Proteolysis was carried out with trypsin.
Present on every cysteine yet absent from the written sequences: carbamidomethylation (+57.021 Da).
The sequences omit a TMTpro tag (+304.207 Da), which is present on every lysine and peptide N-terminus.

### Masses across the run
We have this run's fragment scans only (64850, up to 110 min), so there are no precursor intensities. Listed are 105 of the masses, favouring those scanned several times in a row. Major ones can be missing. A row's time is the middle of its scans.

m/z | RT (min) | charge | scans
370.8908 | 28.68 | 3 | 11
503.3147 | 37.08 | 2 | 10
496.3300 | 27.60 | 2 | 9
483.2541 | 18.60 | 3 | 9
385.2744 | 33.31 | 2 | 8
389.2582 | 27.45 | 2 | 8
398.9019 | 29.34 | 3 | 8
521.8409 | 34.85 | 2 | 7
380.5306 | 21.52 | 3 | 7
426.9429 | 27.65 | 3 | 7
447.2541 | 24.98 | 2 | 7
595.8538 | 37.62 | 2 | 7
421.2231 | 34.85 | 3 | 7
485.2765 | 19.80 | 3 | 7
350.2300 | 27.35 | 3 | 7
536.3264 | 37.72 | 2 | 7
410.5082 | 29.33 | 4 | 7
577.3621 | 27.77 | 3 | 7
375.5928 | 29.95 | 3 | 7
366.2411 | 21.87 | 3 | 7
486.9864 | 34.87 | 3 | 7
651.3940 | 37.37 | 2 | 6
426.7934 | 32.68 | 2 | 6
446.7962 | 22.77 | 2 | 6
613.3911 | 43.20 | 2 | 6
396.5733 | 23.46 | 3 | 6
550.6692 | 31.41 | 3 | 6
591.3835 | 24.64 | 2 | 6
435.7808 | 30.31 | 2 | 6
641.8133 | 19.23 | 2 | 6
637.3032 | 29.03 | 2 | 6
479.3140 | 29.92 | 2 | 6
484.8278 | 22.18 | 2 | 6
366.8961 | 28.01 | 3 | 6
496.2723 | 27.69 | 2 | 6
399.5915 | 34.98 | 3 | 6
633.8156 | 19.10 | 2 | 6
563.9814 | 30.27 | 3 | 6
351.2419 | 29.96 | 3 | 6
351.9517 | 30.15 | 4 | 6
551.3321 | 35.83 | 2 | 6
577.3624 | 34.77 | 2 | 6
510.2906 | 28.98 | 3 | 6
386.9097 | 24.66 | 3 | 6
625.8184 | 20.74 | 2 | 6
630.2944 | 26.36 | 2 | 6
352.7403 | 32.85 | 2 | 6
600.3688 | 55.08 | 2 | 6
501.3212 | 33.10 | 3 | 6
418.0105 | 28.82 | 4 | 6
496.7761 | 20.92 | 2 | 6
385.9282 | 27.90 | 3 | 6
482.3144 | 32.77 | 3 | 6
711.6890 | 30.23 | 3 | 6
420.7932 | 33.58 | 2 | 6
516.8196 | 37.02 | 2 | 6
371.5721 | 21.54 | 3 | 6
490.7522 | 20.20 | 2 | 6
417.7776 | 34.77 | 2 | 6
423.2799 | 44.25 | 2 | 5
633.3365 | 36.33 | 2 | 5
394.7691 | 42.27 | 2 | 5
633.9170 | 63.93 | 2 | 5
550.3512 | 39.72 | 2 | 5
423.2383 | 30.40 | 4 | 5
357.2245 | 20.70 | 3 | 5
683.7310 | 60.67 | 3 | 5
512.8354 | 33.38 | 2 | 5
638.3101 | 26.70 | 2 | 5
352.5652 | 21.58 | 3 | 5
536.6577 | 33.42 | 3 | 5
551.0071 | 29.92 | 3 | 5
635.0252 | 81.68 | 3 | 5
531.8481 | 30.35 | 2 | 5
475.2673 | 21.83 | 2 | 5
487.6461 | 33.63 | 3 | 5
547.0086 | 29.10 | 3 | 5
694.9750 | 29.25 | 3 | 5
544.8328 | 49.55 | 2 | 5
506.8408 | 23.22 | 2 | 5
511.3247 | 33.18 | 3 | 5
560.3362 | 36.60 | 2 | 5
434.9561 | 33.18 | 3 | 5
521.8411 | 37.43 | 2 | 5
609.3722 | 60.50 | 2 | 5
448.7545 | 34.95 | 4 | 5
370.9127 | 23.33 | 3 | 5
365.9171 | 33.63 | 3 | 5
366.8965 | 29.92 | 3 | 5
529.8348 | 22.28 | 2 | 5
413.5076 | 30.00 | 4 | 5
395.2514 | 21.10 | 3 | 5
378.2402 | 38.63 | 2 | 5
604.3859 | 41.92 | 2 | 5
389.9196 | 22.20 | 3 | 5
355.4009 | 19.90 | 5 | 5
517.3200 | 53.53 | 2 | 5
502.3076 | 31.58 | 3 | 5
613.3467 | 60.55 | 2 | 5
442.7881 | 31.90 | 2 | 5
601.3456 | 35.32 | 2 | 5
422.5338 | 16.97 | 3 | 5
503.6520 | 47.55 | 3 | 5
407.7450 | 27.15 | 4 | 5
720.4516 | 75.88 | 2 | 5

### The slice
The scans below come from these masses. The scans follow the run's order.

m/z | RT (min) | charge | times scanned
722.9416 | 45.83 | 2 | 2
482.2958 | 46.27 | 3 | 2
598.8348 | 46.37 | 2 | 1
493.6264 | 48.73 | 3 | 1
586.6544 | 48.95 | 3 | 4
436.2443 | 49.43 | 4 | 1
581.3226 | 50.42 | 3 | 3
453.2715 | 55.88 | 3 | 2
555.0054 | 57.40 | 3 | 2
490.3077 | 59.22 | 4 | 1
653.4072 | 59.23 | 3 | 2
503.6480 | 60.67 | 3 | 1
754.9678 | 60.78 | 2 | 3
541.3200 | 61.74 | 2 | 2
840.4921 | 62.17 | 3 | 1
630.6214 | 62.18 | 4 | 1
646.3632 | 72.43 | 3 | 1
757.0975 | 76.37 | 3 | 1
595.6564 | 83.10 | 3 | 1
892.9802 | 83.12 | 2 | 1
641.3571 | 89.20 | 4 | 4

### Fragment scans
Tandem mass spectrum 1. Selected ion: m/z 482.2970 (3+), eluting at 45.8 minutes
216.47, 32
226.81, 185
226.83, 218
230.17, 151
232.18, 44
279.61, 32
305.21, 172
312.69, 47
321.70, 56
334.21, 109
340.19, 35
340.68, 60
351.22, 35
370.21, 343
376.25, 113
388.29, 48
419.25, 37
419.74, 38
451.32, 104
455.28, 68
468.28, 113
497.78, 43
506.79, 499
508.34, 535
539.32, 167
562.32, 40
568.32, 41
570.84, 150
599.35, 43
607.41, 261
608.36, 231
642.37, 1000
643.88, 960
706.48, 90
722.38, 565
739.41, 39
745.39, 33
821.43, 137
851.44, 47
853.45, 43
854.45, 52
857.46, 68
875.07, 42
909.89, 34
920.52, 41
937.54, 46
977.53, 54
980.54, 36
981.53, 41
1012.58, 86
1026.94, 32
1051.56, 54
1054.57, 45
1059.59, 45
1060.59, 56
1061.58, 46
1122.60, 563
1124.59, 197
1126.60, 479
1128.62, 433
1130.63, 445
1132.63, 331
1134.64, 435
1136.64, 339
Best candidate: YRDVVGK
Match probability: 99%
Close rivals: nothing close
Peak assignments: tag ion (305.21), b2^2 (312.69), b3^2 (370.21), b4^2 (419.74), y1 (451.32), b1 (468.28), b6^2 (497.78), y2 (508.34), y3 (607.41), y4 (706.48), b3-NH3 (722.38), b3 (739.41), b5 (937.54), b6-NH3 (977.53)

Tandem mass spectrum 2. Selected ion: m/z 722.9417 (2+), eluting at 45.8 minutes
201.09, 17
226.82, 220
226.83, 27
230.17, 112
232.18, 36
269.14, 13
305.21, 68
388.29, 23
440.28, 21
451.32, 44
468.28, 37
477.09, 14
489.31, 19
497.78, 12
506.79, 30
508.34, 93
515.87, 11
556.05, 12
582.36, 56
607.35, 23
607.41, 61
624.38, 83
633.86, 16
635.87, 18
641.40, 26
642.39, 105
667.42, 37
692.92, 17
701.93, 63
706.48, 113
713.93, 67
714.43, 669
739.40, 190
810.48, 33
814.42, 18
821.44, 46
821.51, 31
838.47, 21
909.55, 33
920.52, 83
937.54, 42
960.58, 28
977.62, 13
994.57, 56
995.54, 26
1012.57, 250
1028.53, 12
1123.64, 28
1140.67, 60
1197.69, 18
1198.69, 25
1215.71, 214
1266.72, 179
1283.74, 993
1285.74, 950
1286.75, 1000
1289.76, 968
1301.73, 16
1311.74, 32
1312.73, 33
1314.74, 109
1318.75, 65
Same neutral mass as scan 1, at another charge and at about the same time. The peaks in common include scan 1's b1, b3, b5, b6^2, y1, y2, y3 and y4.
Best candidate: YRDVVGK
Match probability: 99%
Close rivals: nothing close
Peak assignments: tag ion (305.21), a1 (440.28), y1 (451.32), b1 (468.28), y6^2 (489.31), b6^2 (497.78), y2 (508.34), b2-NH3 (607.35), y3 (607.41), b2 (624.38), y4 (706.48), parent-H2O^2 (713.93), parent-NH3^2 (714.43), b3 (739.40), a4 (810.48), b4-NH3 (821.44), b4 (838.47), a5 (909.55), b5-NH3 (920.52), b5 (937.54), y6-NH3 (960.58), b6 (994.57)

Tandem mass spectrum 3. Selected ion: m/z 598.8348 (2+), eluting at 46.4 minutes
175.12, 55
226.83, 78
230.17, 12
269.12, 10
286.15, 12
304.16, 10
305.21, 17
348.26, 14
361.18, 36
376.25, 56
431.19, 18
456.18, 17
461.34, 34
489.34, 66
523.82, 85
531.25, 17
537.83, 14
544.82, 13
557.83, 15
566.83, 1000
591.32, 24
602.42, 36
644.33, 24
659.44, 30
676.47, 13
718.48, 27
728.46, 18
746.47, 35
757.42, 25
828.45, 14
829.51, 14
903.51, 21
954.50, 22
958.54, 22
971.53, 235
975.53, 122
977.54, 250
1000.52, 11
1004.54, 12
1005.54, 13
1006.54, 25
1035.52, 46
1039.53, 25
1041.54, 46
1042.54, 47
Best candidate: AILGSM[+15.9949]ER
Match probability: 90%
Close rivals: nothing close
Peak assignments: y1 (175.12), y2-H2O (286.15), y2 (304.16), tag ion (305.21), a1 (348.26), b1 (376.25), a2 (461.34), b2 (489.34), y5-CH4SO (531.25), parent-CH4SO^2 (566.83), b3 (602.42), y6-CH4SO (644.33), b4 (659.44), a5 (718.48), b5-H2O (728.46), b5 (746.47), y7-CH4SO (757.42), b6-CH4SO (829.51), b7-H2O (1004.54), b7-H2O 13C (1005.54)

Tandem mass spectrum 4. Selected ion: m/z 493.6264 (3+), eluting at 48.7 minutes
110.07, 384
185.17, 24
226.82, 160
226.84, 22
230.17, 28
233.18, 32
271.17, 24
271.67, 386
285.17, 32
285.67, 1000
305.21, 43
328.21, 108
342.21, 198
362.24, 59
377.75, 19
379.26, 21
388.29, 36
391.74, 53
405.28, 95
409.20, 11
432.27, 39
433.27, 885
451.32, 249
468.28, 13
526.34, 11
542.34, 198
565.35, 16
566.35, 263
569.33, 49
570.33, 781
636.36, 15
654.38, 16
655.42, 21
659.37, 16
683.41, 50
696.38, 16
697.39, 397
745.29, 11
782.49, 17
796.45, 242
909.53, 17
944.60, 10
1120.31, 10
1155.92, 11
Best candidate: GAHIVMDK
Match probability: 99%
Close rivals: nothing close
Peak assignments: Imm-H (110.07), b3^2 (285.67), tag ion (305.21), b4^2 (342.21), b1 (362.24), b5^2 (391.74), a2 (405.28), b2 (433.27), y1 (451.32), a3 (542.34), y2 (566.35), b3 (570.33), a4 (655.42), b4 (683.41), y3 (697.39), b5 (782.49), y4 (796.45), y5 (909.53)

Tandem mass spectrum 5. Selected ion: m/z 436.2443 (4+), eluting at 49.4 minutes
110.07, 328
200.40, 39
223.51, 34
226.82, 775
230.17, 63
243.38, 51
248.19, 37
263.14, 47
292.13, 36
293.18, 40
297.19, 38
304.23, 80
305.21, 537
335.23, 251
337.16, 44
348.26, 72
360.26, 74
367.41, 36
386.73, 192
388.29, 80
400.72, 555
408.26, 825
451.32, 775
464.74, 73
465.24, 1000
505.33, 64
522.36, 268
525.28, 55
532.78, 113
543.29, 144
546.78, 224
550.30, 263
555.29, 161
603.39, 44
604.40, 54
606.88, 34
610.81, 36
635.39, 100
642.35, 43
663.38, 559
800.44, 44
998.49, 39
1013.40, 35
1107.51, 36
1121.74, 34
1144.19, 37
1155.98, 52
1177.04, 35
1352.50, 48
Best candidate: MNIHEYQAK
Match probability: 50%
Close rivals: MNLHEYQAK (confidence 50%)
The I/L forms fit the peaks equally well.
Peak assignments for the first candidate: Imm-H (110.07), int(YQ) (292.13), tag ion (305.21), b4^2 (400.72), a1 (408.26), y1 (451.32), b5^2 (465.24), y2-NH3 (505.33), y2 (522.36), b6^2 (546.78), b2 (550.30), b7^2 (610.81), a3 (635.39), b3 (663.38), b4 (800.44)

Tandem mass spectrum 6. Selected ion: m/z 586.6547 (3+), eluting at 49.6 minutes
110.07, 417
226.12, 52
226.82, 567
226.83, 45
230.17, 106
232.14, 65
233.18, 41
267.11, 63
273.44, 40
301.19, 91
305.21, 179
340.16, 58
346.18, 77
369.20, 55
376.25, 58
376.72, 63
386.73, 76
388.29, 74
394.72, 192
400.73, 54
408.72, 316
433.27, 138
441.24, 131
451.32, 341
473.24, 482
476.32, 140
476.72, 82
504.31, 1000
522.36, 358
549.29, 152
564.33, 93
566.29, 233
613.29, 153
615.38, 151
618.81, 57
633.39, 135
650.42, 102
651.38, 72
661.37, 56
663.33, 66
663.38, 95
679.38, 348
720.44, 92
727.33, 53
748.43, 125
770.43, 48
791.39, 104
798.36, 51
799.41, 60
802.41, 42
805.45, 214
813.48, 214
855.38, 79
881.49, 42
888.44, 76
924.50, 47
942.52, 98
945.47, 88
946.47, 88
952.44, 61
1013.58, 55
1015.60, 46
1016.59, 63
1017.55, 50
Best candidate: M[+15.9949]NIHEYQAK
Match probability: 50%
Close rivals: M[+15.9949]NLHEYQAK (confidence 50%)
The I/L forms fit the peaks equally well.
Peak assignments for the first candidate: Imm-H (110.07), tag ion (305.21), b4^2 (408.72), y1 (451.32), b5^2 (473.24), y2 (522.36), b2 (566.29), b3-CH4SO (615.38), b7^2 (618.81), y3-NH3 (633.39), y3 (650.42), a3 (651.38), b3-H2O (661.37), b3 (679.38), b4-NH3 (799.41), y4 (813.48), y5-H2O (924.50), y5 (942.52)

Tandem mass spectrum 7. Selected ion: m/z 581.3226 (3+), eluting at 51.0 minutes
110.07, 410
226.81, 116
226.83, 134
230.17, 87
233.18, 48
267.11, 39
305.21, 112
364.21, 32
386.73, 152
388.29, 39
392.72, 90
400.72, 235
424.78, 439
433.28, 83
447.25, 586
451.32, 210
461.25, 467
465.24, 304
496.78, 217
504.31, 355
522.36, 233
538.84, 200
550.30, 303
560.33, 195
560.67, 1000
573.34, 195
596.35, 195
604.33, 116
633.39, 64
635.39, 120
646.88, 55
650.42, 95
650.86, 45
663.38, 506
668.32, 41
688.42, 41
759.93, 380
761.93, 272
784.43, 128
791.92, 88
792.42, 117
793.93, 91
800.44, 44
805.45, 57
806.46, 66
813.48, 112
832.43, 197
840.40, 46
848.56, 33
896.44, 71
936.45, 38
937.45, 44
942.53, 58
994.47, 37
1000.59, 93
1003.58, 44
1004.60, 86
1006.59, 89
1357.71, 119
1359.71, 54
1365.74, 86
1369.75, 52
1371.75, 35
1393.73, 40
Best candidate: MNIHEYQAK
Match probability: 50%
Close rivals: MNLHEYQAK (confidence 50%)
The I/L forms fit the peaks equally well.
Peak assignments for the first candidate: Imm-H (110.07), tag ion (305.21), b4^2 (400.72), y1 (451.32), b5^2 (465.24), y2 (522.36), b2 (550.30), y3-NH3 (633.39), a3 (635.39), y3 (650.42), b3 (663.38), b4 (800.44), y4 (813.48), y5 (942.53)

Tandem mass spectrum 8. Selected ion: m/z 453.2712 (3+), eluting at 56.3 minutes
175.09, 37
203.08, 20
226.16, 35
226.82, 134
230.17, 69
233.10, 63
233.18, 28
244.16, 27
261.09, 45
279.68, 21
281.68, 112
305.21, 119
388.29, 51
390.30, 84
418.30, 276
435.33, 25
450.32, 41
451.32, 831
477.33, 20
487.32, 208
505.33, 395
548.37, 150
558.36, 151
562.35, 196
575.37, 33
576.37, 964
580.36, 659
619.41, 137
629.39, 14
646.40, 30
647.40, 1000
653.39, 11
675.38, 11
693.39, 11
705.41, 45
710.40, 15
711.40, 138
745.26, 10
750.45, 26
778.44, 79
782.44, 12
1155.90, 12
Best candidate: ISAAMEK
Match probability: 98%
Close rivals: nothing close
Peak assignments: int(AM-CO) (175.09), int(AM) (203.08), y1^2 (226.16), int(ME-CO) (233.10), int(ME) (261.09), y2-H2O^2 (281.68), tag ion (305.21), a1 (390.30), b1 (418.30), y1 (451.32), a2 (477.33), b2-H2O (487.32), b2 (505.33), a3 (548.37), b3-H2O (558.36), y2-H2O (562.35), b3 (576.37), y2 (580.36), a4 (619.41), b4-H2O (629.39), b4 (647.40), y3-H2O (693.39), y3 (711.40), a5 (750.45), b5 (778.44), y4 (782.44)

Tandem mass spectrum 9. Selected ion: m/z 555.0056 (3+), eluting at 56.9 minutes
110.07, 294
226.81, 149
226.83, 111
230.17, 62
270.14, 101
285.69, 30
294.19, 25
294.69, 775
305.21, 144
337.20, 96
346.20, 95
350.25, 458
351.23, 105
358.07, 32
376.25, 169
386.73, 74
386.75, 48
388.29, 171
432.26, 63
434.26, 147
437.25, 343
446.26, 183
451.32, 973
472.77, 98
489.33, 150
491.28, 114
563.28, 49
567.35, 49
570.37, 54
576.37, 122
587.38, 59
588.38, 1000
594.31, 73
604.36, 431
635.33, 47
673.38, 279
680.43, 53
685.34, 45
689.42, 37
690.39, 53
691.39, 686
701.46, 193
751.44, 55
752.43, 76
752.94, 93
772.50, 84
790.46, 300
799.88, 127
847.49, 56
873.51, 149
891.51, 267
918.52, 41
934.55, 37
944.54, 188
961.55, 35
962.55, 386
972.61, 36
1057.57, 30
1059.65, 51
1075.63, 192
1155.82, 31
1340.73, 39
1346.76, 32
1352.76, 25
Best candidate: EGLSVTAIHK
Match probability: 99%
Close rivals: nothing close
Peak assignments: Imm-H (110.07), y2^2 (294.69), tag ion (305.21), y3^2 (351.23), y4^2 (386.75), b1 (434.26), y1 (451.32), b2 (491.28), y2-H2O (570.37), a3 (576.37), y2 (588.38), b3 (604.36), b4-H2O (673.38), b4 (691.39), y3 (701.46), y4 (772.50), b5 (790.46), b6 (891.51), a7 (934.55), b7-H2O (944.54), b7 (962.55), y6 (972.61), y7 (1059.65), b8 (1075.63)

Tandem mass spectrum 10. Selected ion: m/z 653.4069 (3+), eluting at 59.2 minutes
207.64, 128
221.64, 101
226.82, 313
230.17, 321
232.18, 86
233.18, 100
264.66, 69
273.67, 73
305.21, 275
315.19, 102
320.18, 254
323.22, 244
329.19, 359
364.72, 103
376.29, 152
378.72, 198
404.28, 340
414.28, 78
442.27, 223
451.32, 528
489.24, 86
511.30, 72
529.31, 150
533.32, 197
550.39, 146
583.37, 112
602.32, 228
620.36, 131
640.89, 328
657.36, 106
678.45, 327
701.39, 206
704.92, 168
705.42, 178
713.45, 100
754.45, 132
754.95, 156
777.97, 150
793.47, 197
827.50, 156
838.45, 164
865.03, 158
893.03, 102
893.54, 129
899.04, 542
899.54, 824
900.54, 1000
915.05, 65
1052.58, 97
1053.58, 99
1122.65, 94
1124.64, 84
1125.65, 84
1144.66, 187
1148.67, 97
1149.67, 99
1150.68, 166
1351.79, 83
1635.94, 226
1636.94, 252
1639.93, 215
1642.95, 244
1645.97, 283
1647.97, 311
Best candidate: VESLKDQVK
Match probability: 99%
Close rivals: nothing close
Peak assignments: tag ion (305.21), a1 (376.29), b1 (404.28), y1 (451.32), b2 (533.32), y2 (550.39), b5^2 (583.37), b3 (620.36), b6^2 (640.89), y3 (678.45), b7^2 (704.92), b7^2 13C (705.42), y7^2 (713.45), b8^2 (754.45), b8^2 13C (754.95), y8^2 (777.97), y4 (793.47)

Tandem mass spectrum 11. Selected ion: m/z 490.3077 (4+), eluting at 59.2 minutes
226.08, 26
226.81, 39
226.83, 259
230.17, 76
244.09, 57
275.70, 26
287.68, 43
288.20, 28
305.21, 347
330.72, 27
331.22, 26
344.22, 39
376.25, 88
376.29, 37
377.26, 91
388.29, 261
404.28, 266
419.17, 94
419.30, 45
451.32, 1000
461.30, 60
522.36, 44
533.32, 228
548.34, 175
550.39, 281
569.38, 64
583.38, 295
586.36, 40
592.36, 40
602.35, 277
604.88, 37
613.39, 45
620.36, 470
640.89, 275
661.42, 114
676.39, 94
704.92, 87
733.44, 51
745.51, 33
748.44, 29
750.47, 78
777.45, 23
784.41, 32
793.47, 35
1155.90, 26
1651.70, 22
Same neutral mass as scan 10, at another charge and at about the same time. The peaks in common include scan 10's b2, b3, b5^2, b6^2, b7^2, y1, y2 and y4.
Best candidate: VESLKDQVK
Match probability: 99%
Close rivals: nothing close
Peak assignments: int(DQ) (244.09), y2^2 (275.70), tag ion (305.21), a1 (376.29), b1 (404.28), y1 (451.32), b2 (533.32), int(KD) (548.34), y2 (550.39), b5^2 (583.38), a3 (592.36), b3-H2O (602.35), y5-NH3^2 (604.88), y5^2 (613.39), b3 (620.36), b6^2 (640.89), y3-NH3 (661.42), int(KDQ) (676.39), b7^2 (704.92), b4 (733.44), y4 (793.47)

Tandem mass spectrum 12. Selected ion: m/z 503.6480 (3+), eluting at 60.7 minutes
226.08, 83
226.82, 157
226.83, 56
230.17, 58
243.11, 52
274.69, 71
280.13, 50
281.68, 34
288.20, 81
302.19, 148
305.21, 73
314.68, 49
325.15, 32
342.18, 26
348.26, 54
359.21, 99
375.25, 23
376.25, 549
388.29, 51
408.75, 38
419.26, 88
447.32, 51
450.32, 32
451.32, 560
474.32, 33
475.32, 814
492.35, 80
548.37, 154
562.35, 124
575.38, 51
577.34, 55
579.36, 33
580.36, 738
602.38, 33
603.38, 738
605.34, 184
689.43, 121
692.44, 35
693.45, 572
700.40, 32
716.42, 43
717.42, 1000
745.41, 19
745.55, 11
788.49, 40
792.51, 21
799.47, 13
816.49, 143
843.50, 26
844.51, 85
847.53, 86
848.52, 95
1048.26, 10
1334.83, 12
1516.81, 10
Best candidate: AVQNVLEK
Match probability: 99%
Close rivals: nothing close
Peak assignments: int(QN) (243.11), y2-H2O^2 (281.68), tag ion (305.21), int(VQN) (342.18), a1 (348.26), b1 (376.25), a2 (447.32), y1 (451.32), b2 (475.32), y2-H2O (562.35), a3 (575.38), y2 (580.36), b3 (603.38), a4 (689.43), y3 (693.45), b4-NH3 (700.40), b4 (717.42), a5 (788.49), y4 (792.51), b5-NH3 (799.47), b5 (816.49)

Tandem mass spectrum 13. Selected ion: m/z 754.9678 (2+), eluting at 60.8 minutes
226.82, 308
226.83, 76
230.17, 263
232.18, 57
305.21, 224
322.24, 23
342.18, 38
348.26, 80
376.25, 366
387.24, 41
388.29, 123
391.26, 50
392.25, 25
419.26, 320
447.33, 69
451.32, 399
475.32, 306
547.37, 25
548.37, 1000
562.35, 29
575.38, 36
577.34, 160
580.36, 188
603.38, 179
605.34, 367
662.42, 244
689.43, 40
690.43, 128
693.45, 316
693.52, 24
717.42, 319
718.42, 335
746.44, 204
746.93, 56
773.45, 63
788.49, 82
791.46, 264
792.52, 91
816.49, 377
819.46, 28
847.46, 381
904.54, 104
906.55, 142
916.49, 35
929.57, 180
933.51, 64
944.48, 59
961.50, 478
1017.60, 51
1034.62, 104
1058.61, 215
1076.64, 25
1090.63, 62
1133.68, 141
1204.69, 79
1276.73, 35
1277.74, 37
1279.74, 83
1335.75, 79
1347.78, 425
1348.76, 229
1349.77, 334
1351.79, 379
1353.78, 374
Same neutral mass as scan 12, in a different charge state and at about the same time. Shared peaks include scan 12's b1, b2, b3, b4, b5, y1, y2 and y3.
Best candidate: AVQNVLEK
Match probability: 99%
Close rivals: nothing close
Peak assignments: tag ion (305.21), int(VQN) (342.18), a1 (348.26), b1 (376.25), a2 (447.33), y1 (451.32), b2 (475.32), y2-H2O (562.35), a3 (575.38), y2 (580.36), b3 (603.38), a4 (689.43), y3 (693.45), b4 (717.42), a5 (788.49), b5 (816.49), y5 (906.55), b6 (929.57), y6 (1034.62), b7 (1058.61), y7 (1133.68)
Probably co-isolated: NWIENPK (2+, m/z 754.94): y2 (548.37), b2 (605.34), y3 (662.42), b3 (718.42), y4 (791.46), b4 (847.46), y5 (904.54), b5 (961.50)

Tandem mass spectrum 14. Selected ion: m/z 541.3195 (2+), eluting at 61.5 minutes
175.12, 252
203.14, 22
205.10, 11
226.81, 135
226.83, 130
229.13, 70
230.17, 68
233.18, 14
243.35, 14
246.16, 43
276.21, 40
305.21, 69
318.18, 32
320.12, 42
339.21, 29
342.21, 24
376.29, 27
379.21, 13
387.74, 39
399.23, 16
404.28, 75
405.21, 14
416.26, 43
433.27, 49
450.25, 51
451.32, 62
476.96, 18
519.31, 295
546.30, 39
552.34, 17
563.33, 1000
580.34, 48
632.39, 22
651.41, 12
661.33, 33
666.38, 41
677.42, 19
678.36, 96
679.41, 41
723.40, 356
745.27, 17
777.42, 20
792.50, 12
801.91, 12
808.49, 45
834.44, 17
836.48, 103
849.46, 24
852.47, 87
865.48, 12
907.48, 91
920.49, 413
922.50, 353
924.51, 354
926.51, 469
Best candidate: VDFGIAR
Match probability: 99%
Close rivals: nothing close
Peak assignments: y1 (175.12), int(FG) (205.10), y2-NH3 (229.13), y2 (246.16), tag ion (305.21), int(FGI) (318.18), int(DFG) (320.12), y3-NH3 (342.21), a1 (376.29), y4-NH3 (399.23), b1 (404.28), y4 (416.26), b2 (519.31), y5-NH3 (546.30), y5 (563.33), y6-NH3 (661.33), b3 (666.38), y6 (678.36), b4 (723.40), a5 (808.49), b5 (836.48)

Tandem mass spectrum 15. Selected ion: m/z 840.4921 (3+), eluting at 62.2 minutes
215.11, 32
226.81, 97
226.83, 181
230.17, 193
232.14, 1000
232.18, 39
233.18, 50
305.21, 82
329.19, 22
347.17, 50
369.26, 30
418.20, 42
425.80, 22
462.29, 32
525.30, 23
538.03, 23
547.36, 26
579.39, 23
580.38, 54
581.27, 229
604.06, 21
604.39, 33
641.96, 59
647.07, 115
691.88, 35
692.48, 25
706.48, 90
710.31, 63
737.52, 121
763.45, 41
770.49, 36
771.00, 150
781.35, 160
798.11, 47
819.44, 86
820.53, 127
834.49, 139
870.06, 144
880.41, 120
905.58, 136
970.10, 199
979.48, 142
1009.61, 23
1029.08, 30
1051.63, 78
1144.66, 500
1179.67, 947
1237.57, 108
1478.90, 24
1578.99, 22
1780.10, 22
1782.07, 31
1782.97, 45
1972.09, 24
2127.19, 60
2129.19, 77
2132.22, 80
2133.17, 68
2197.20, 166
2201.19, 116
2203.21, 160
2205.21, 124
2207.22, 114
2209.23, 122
Best candidate: KLKEEVVAEYADGR
Match probability: 99%
Close rivals: nothing close
Peak assignments: y2-NH3 (215.11), y2 (232.14), tag ion (305.21), y3 (347.17), b1^2 (369.26), y4 (418.20), b2^2 (425.80), y5 (581.27), b3^2 (641.96), b4^2 (706.48), y6 (710.31), b1 (737.52), b5^2 (771.00), y7 (781.35), b6^2 (820.53), parent-H2O^3 (834.49), b7^2 (870.06), y8 (880.41), b8^2 (905.58), b9^2 (970.10), y9 (979.48), b10^2 (1051.63), b12^2 (1144.66), y11 (1237.57)

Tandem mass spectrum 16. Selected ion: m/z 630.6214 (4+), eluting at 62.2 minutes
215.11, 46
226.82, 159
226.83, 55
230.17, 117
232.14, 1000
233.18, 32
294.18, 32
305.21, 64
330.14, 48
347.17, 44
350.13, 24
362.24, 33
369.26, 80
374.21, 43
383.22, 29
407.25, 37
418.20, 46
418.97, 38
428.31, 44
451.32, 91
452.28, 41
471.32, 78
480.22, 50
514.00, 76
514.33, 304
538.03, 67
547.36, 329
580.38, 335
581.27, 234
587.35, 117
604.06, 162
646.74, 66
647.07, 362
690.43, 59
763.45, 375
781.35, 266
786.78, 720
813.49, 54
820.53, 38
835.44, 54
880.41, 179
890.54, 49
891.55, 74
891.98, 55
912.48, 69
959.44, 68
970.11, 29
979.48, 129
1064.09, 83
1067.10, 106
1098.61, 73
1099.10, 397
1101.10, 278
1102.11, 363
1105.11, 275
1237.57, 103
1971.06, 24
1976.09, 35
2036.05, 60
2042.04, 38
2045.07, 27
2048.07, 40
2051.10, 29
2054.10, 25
Same neutral mass as scan 15, at another charge and at about the same time. Recurring here: that scan's y2, y3, y4, y5, y7, y8, y9 and y11.
Best candidate: KLKEEVVAEYADGR
Match probability: 99%
Close rivals: nothing close
Peak assignments: y2-NH3 (215.11), y2 (232.14), tag ion (305.21), y3-NH3 (330.14), y3 (347.17), int(YAD) (350.13), b1^2 (369.26), y4 (418.20), b3^3 (428.31), b4^3 (471.32), b5^3 (514.33), b6^3 (547.36), b7^3 (580.38), y5 (581.27), b8^3 (604.06), b9^3 (647.07), b12^3 (763.45), y7 (781.35), b6^2 (820.53), y12^2 (835.44), y8 (880.41), y13^2 (891.98), b9^2 (970.11), y9 (979.48), y11 (1237.57)

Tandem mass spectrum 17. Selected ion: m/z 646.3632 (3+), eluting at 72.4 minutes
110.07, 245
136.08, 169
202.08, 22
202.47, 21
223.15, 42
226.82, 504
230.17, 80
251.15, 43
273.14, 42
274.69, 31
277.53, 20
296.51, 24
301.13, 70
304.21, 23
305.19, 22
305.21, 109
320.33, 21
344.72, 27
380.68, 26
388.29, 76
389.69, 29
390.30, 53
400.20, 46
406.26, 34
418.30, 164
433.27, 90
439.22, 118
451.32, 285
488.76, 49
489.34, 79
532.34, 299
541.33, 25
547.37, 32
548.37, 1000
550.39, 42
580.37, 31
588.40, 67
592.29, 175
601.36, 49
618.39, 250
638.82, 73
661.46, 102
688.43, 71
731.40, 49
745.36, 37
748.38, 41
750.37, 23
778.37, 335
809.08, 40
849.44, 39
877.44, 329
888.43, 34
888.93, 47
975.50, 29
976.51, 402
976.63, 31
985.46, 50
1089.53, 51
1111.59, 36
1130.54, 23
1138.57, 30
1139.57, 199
Best candidate: DGDWVVYHIPK
Match probability: 99%
Close rivals: nothing close
Peak assignments: Imm-H (110.07), Imm-Y (136.08), int(HI-CO) (223.15), int(HI) (251.15), int(YH-CO) (273.14), y2^2 (274.69), int(YH) (301.13), tag ion (305.21), int(VYH) (400.20), y1 (451.32), y2 (548.37), b3 (592.29), b8^2 (638.82), y3 (661.46), a4 (750.37), b4 (778.37), a5 (849.44), b5 (877.44), b6 (976.51), b7 (1139.57)

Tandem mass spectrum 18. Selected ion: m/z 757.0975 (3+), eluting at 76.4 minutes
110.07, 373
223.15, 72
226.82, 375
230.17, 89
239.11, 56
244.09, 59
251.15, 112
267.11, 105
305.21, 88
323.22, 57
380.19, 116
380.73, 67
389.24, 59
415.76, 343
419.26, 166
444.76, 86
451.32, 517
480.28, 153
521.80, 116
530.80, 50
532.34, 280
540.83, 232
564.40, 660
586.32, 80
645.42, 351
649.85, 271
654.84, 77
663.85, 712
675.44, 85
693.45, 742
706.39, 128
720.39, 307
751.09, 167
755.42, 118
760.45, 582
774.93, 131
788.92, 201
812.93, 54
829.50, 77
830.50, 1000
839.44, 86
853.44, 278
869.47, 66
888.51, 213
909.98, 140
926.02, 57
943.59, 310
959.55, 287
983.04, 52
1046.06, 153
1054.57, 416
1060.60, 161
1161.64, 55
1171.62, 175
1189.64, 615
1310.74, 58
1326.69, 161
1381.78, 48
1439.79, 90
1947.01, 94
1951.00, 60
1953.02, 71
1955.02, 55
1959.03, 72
Best candidate: NLLDQATEHLHELK
Match probability: 99%
Close rivals: nothing close
Peak assignments: Imm-H (110.07), int(HL-CO) (223.15), int(EH-CO) (239.11), int(DQ) (244.09), int(HL) (251.15), int(EH) (267.11), tag ion (305.21), int(EHL) (380.19), y4^2 (415.76), b1 (419.26), y1 (451.32), b2 (532.34), y6^2 (540.83), y2 (564.40), b3 (645.42), b9-H2O^2 (654.84), b9^2 (663.85), y3-H2O (675.44), y3 (693.45), b10^2 (720.39), parent-H2O^3 (751.09), y10^2 (755.42), b4 (760.45), b11^2 (788.92), y11^2 (812.93), y4 (830.50), b12^2 (853.44), y12^2 (869.47), b5 (888.51), b13^2 (909.98), y13^2 (926.02), y5 (943.59), b6 (959.55), b7 (1060.60), a8 (1161.64), b8-H2O (1171.62), b8 (1189.64), y8 (1310.74), b9 (1326.69), y9 (1381.78), b10 (1439.79)

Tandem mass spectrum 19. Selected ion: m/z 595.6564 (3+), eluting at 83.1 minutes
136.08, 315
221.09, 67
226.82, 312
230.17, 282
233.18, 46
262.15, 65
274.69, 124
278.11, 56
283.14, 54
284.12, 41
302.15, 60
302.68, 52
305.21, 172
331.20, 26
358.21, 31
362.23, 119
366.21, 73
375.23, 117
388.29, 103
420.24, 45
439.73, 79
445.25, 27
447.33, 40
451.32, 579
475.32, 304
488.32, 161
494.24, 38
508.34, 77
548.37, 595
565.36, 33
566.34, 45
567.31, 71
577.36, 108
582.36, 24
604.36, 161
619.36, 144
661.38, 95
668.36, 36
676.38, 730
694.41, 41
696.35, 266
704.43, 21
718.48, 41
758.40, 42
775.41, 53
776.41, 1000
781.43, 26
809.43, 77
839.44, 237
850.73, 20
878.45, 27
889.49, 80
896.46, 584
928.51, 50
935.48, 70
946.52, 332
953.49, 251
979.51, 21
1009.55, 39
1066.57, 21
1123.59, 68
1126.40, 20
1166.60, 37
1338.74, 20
Best candidate: GLEGDLGYGMLLSR
Match probability: 99%
Close rivals: nothing close
Peak assignments: Imm-Y (136.08), int(GY) (221.09), y2 (262.15), int(GYG) (278.11), int(GML) (302.15), tag ion (305.21), y3-NH3 (358.21), b1 (362.23), y3 (375.23), y8-H2O^2 (439.73), int(MLLS) (445.25), a2 (447.33), b2 (475.32), y4 (488.32), b3 (604.36), y5 (619.36), b4 (661.38), y6 (676.38), b5-H2O (758.40), b5 (776.41), y7 (839.44), y8-H2O (878.45), b6 (889.49), y8 (896.46), b7-H2O (928.51), b7 (946.52), y9 (1009.55), b9 (1166.60)

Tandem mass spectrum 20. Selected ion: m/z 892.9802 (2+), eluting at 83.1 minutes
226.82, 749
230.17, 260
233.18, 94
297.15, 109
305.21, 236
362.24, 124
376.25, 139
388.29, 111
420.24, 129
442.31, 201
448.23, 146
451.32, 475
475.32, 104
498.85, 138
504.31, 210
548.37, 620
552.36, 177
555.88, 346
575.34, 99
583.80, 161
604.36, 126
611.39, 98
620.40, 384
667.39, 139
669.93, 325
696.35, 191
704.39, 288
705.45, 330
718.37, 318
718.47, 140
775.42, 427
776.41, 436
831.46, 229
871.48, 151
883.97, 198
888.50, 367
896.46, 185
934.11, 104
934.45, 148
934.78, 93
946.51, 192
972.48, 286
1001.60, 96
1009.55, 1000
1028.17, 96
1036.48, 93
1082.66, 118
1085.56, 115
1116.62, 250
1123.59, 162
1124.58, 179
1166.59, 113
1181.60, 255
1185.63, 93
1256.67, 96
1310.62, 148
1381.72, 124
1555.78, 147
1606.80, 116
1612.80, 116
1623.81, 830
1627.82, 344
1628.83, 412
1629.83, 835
The same neutral mass as scan 19, in a different charge state and at about the same time. The peaks in common include scan 19's b1, b2, b3, b5, b7, b9, y8 and y9.
Best candidate: GLEGDLGYGMLLSR
Match probability: 99%
Close rivals: nothing close
Peak assignments: tag ion (305.21), b1 (362.24), b2 (475.32), b3 (604.36), b5 (776.41), b6-H2O (871.48), parent-H2O^2 (883.97), y8 (896.46), b7 (946.51), y9 (1009.55), y10 (1124.58), b9 (1166.59), y11 (1181.60), y12 (1310.62)

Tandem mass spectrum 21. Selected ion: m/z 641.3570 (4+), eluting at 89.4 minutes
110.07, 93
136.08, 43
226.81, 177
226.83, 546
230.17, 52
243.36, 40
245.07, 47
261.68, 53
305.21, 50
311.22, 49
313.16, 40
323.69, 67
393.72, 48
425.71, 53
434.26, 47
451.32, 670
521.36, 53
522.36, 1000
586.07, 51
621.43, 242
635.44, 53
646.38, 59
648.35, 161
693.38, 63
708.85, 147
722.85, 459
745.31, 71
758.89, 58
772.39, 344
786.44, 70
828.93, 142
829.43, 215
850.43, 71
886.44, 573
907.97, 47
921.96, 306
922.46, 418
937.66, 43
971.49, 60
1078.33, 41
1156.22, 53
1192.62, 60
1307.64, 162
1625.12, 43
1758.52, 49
Best candidate: EVDW[+15.9949]TQLDHVIDAVVAK
Match probability: 90%
Close rivals: nothing close
Peak assignments: Imm-H (110.07), y2^2 (261.68), tag ion (305.21), y3^2 (311.22), b1 (434.26), y1 (451.32), y2 (522.36), y3 (621.43), b3 (648.35), b9^2 (722.85), b10^2 (772.39), b11^2 (828.93), b11^2 13C (829.43), b4 (850.43), b12^2 (886.44), b13^2 (921.96), b13^2 13C (922.46), b14^2 (971.49), b7 (1192.62), b8 (1307.64)

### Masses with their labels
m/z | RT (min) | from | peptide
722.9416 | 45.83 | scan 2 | YRDVVGK
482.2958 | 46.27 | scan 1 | YRDVVGK
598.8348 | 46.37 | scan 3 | AILGSM[+15.9949]ER
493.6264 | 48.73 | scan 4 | GAHIVMDK
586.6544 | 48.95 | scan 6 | M[+15.9949]NIHEYQAK (I or L uncertain)
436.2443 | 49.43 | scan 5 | MNIHEYQAK (I or L uncertain)
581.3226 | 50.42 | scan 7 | MNIHEYQAK (I or L uncertain)
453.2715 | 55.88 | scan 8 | ISAAMEK
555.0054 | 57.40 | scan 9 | EGLSVTAIHK
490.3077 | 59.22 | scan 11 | VESLKDQVK
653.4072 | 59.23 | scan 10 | VESLKDQVK
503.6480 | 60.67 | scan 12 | AVQNVLEK
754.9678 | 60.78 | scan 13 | AVQNVLEK
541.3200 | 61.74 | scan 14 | VDFGIAR
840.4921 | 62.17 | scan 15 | KLKEEVVAEYADGR
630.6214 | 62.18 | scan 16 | KLKEEVVAEYADGR
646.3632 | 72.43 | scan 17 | DGDWVVYHIPK
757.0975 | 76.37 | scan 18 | NLLDQATEHLHELK
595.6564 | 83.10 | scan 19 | GLEGDLGYGMLLSR
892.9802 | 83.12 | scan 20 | GLEGDLGYGMLLSR
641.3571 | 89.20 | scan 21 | EVDW[+15.9949]TQLDHVIDAVVAK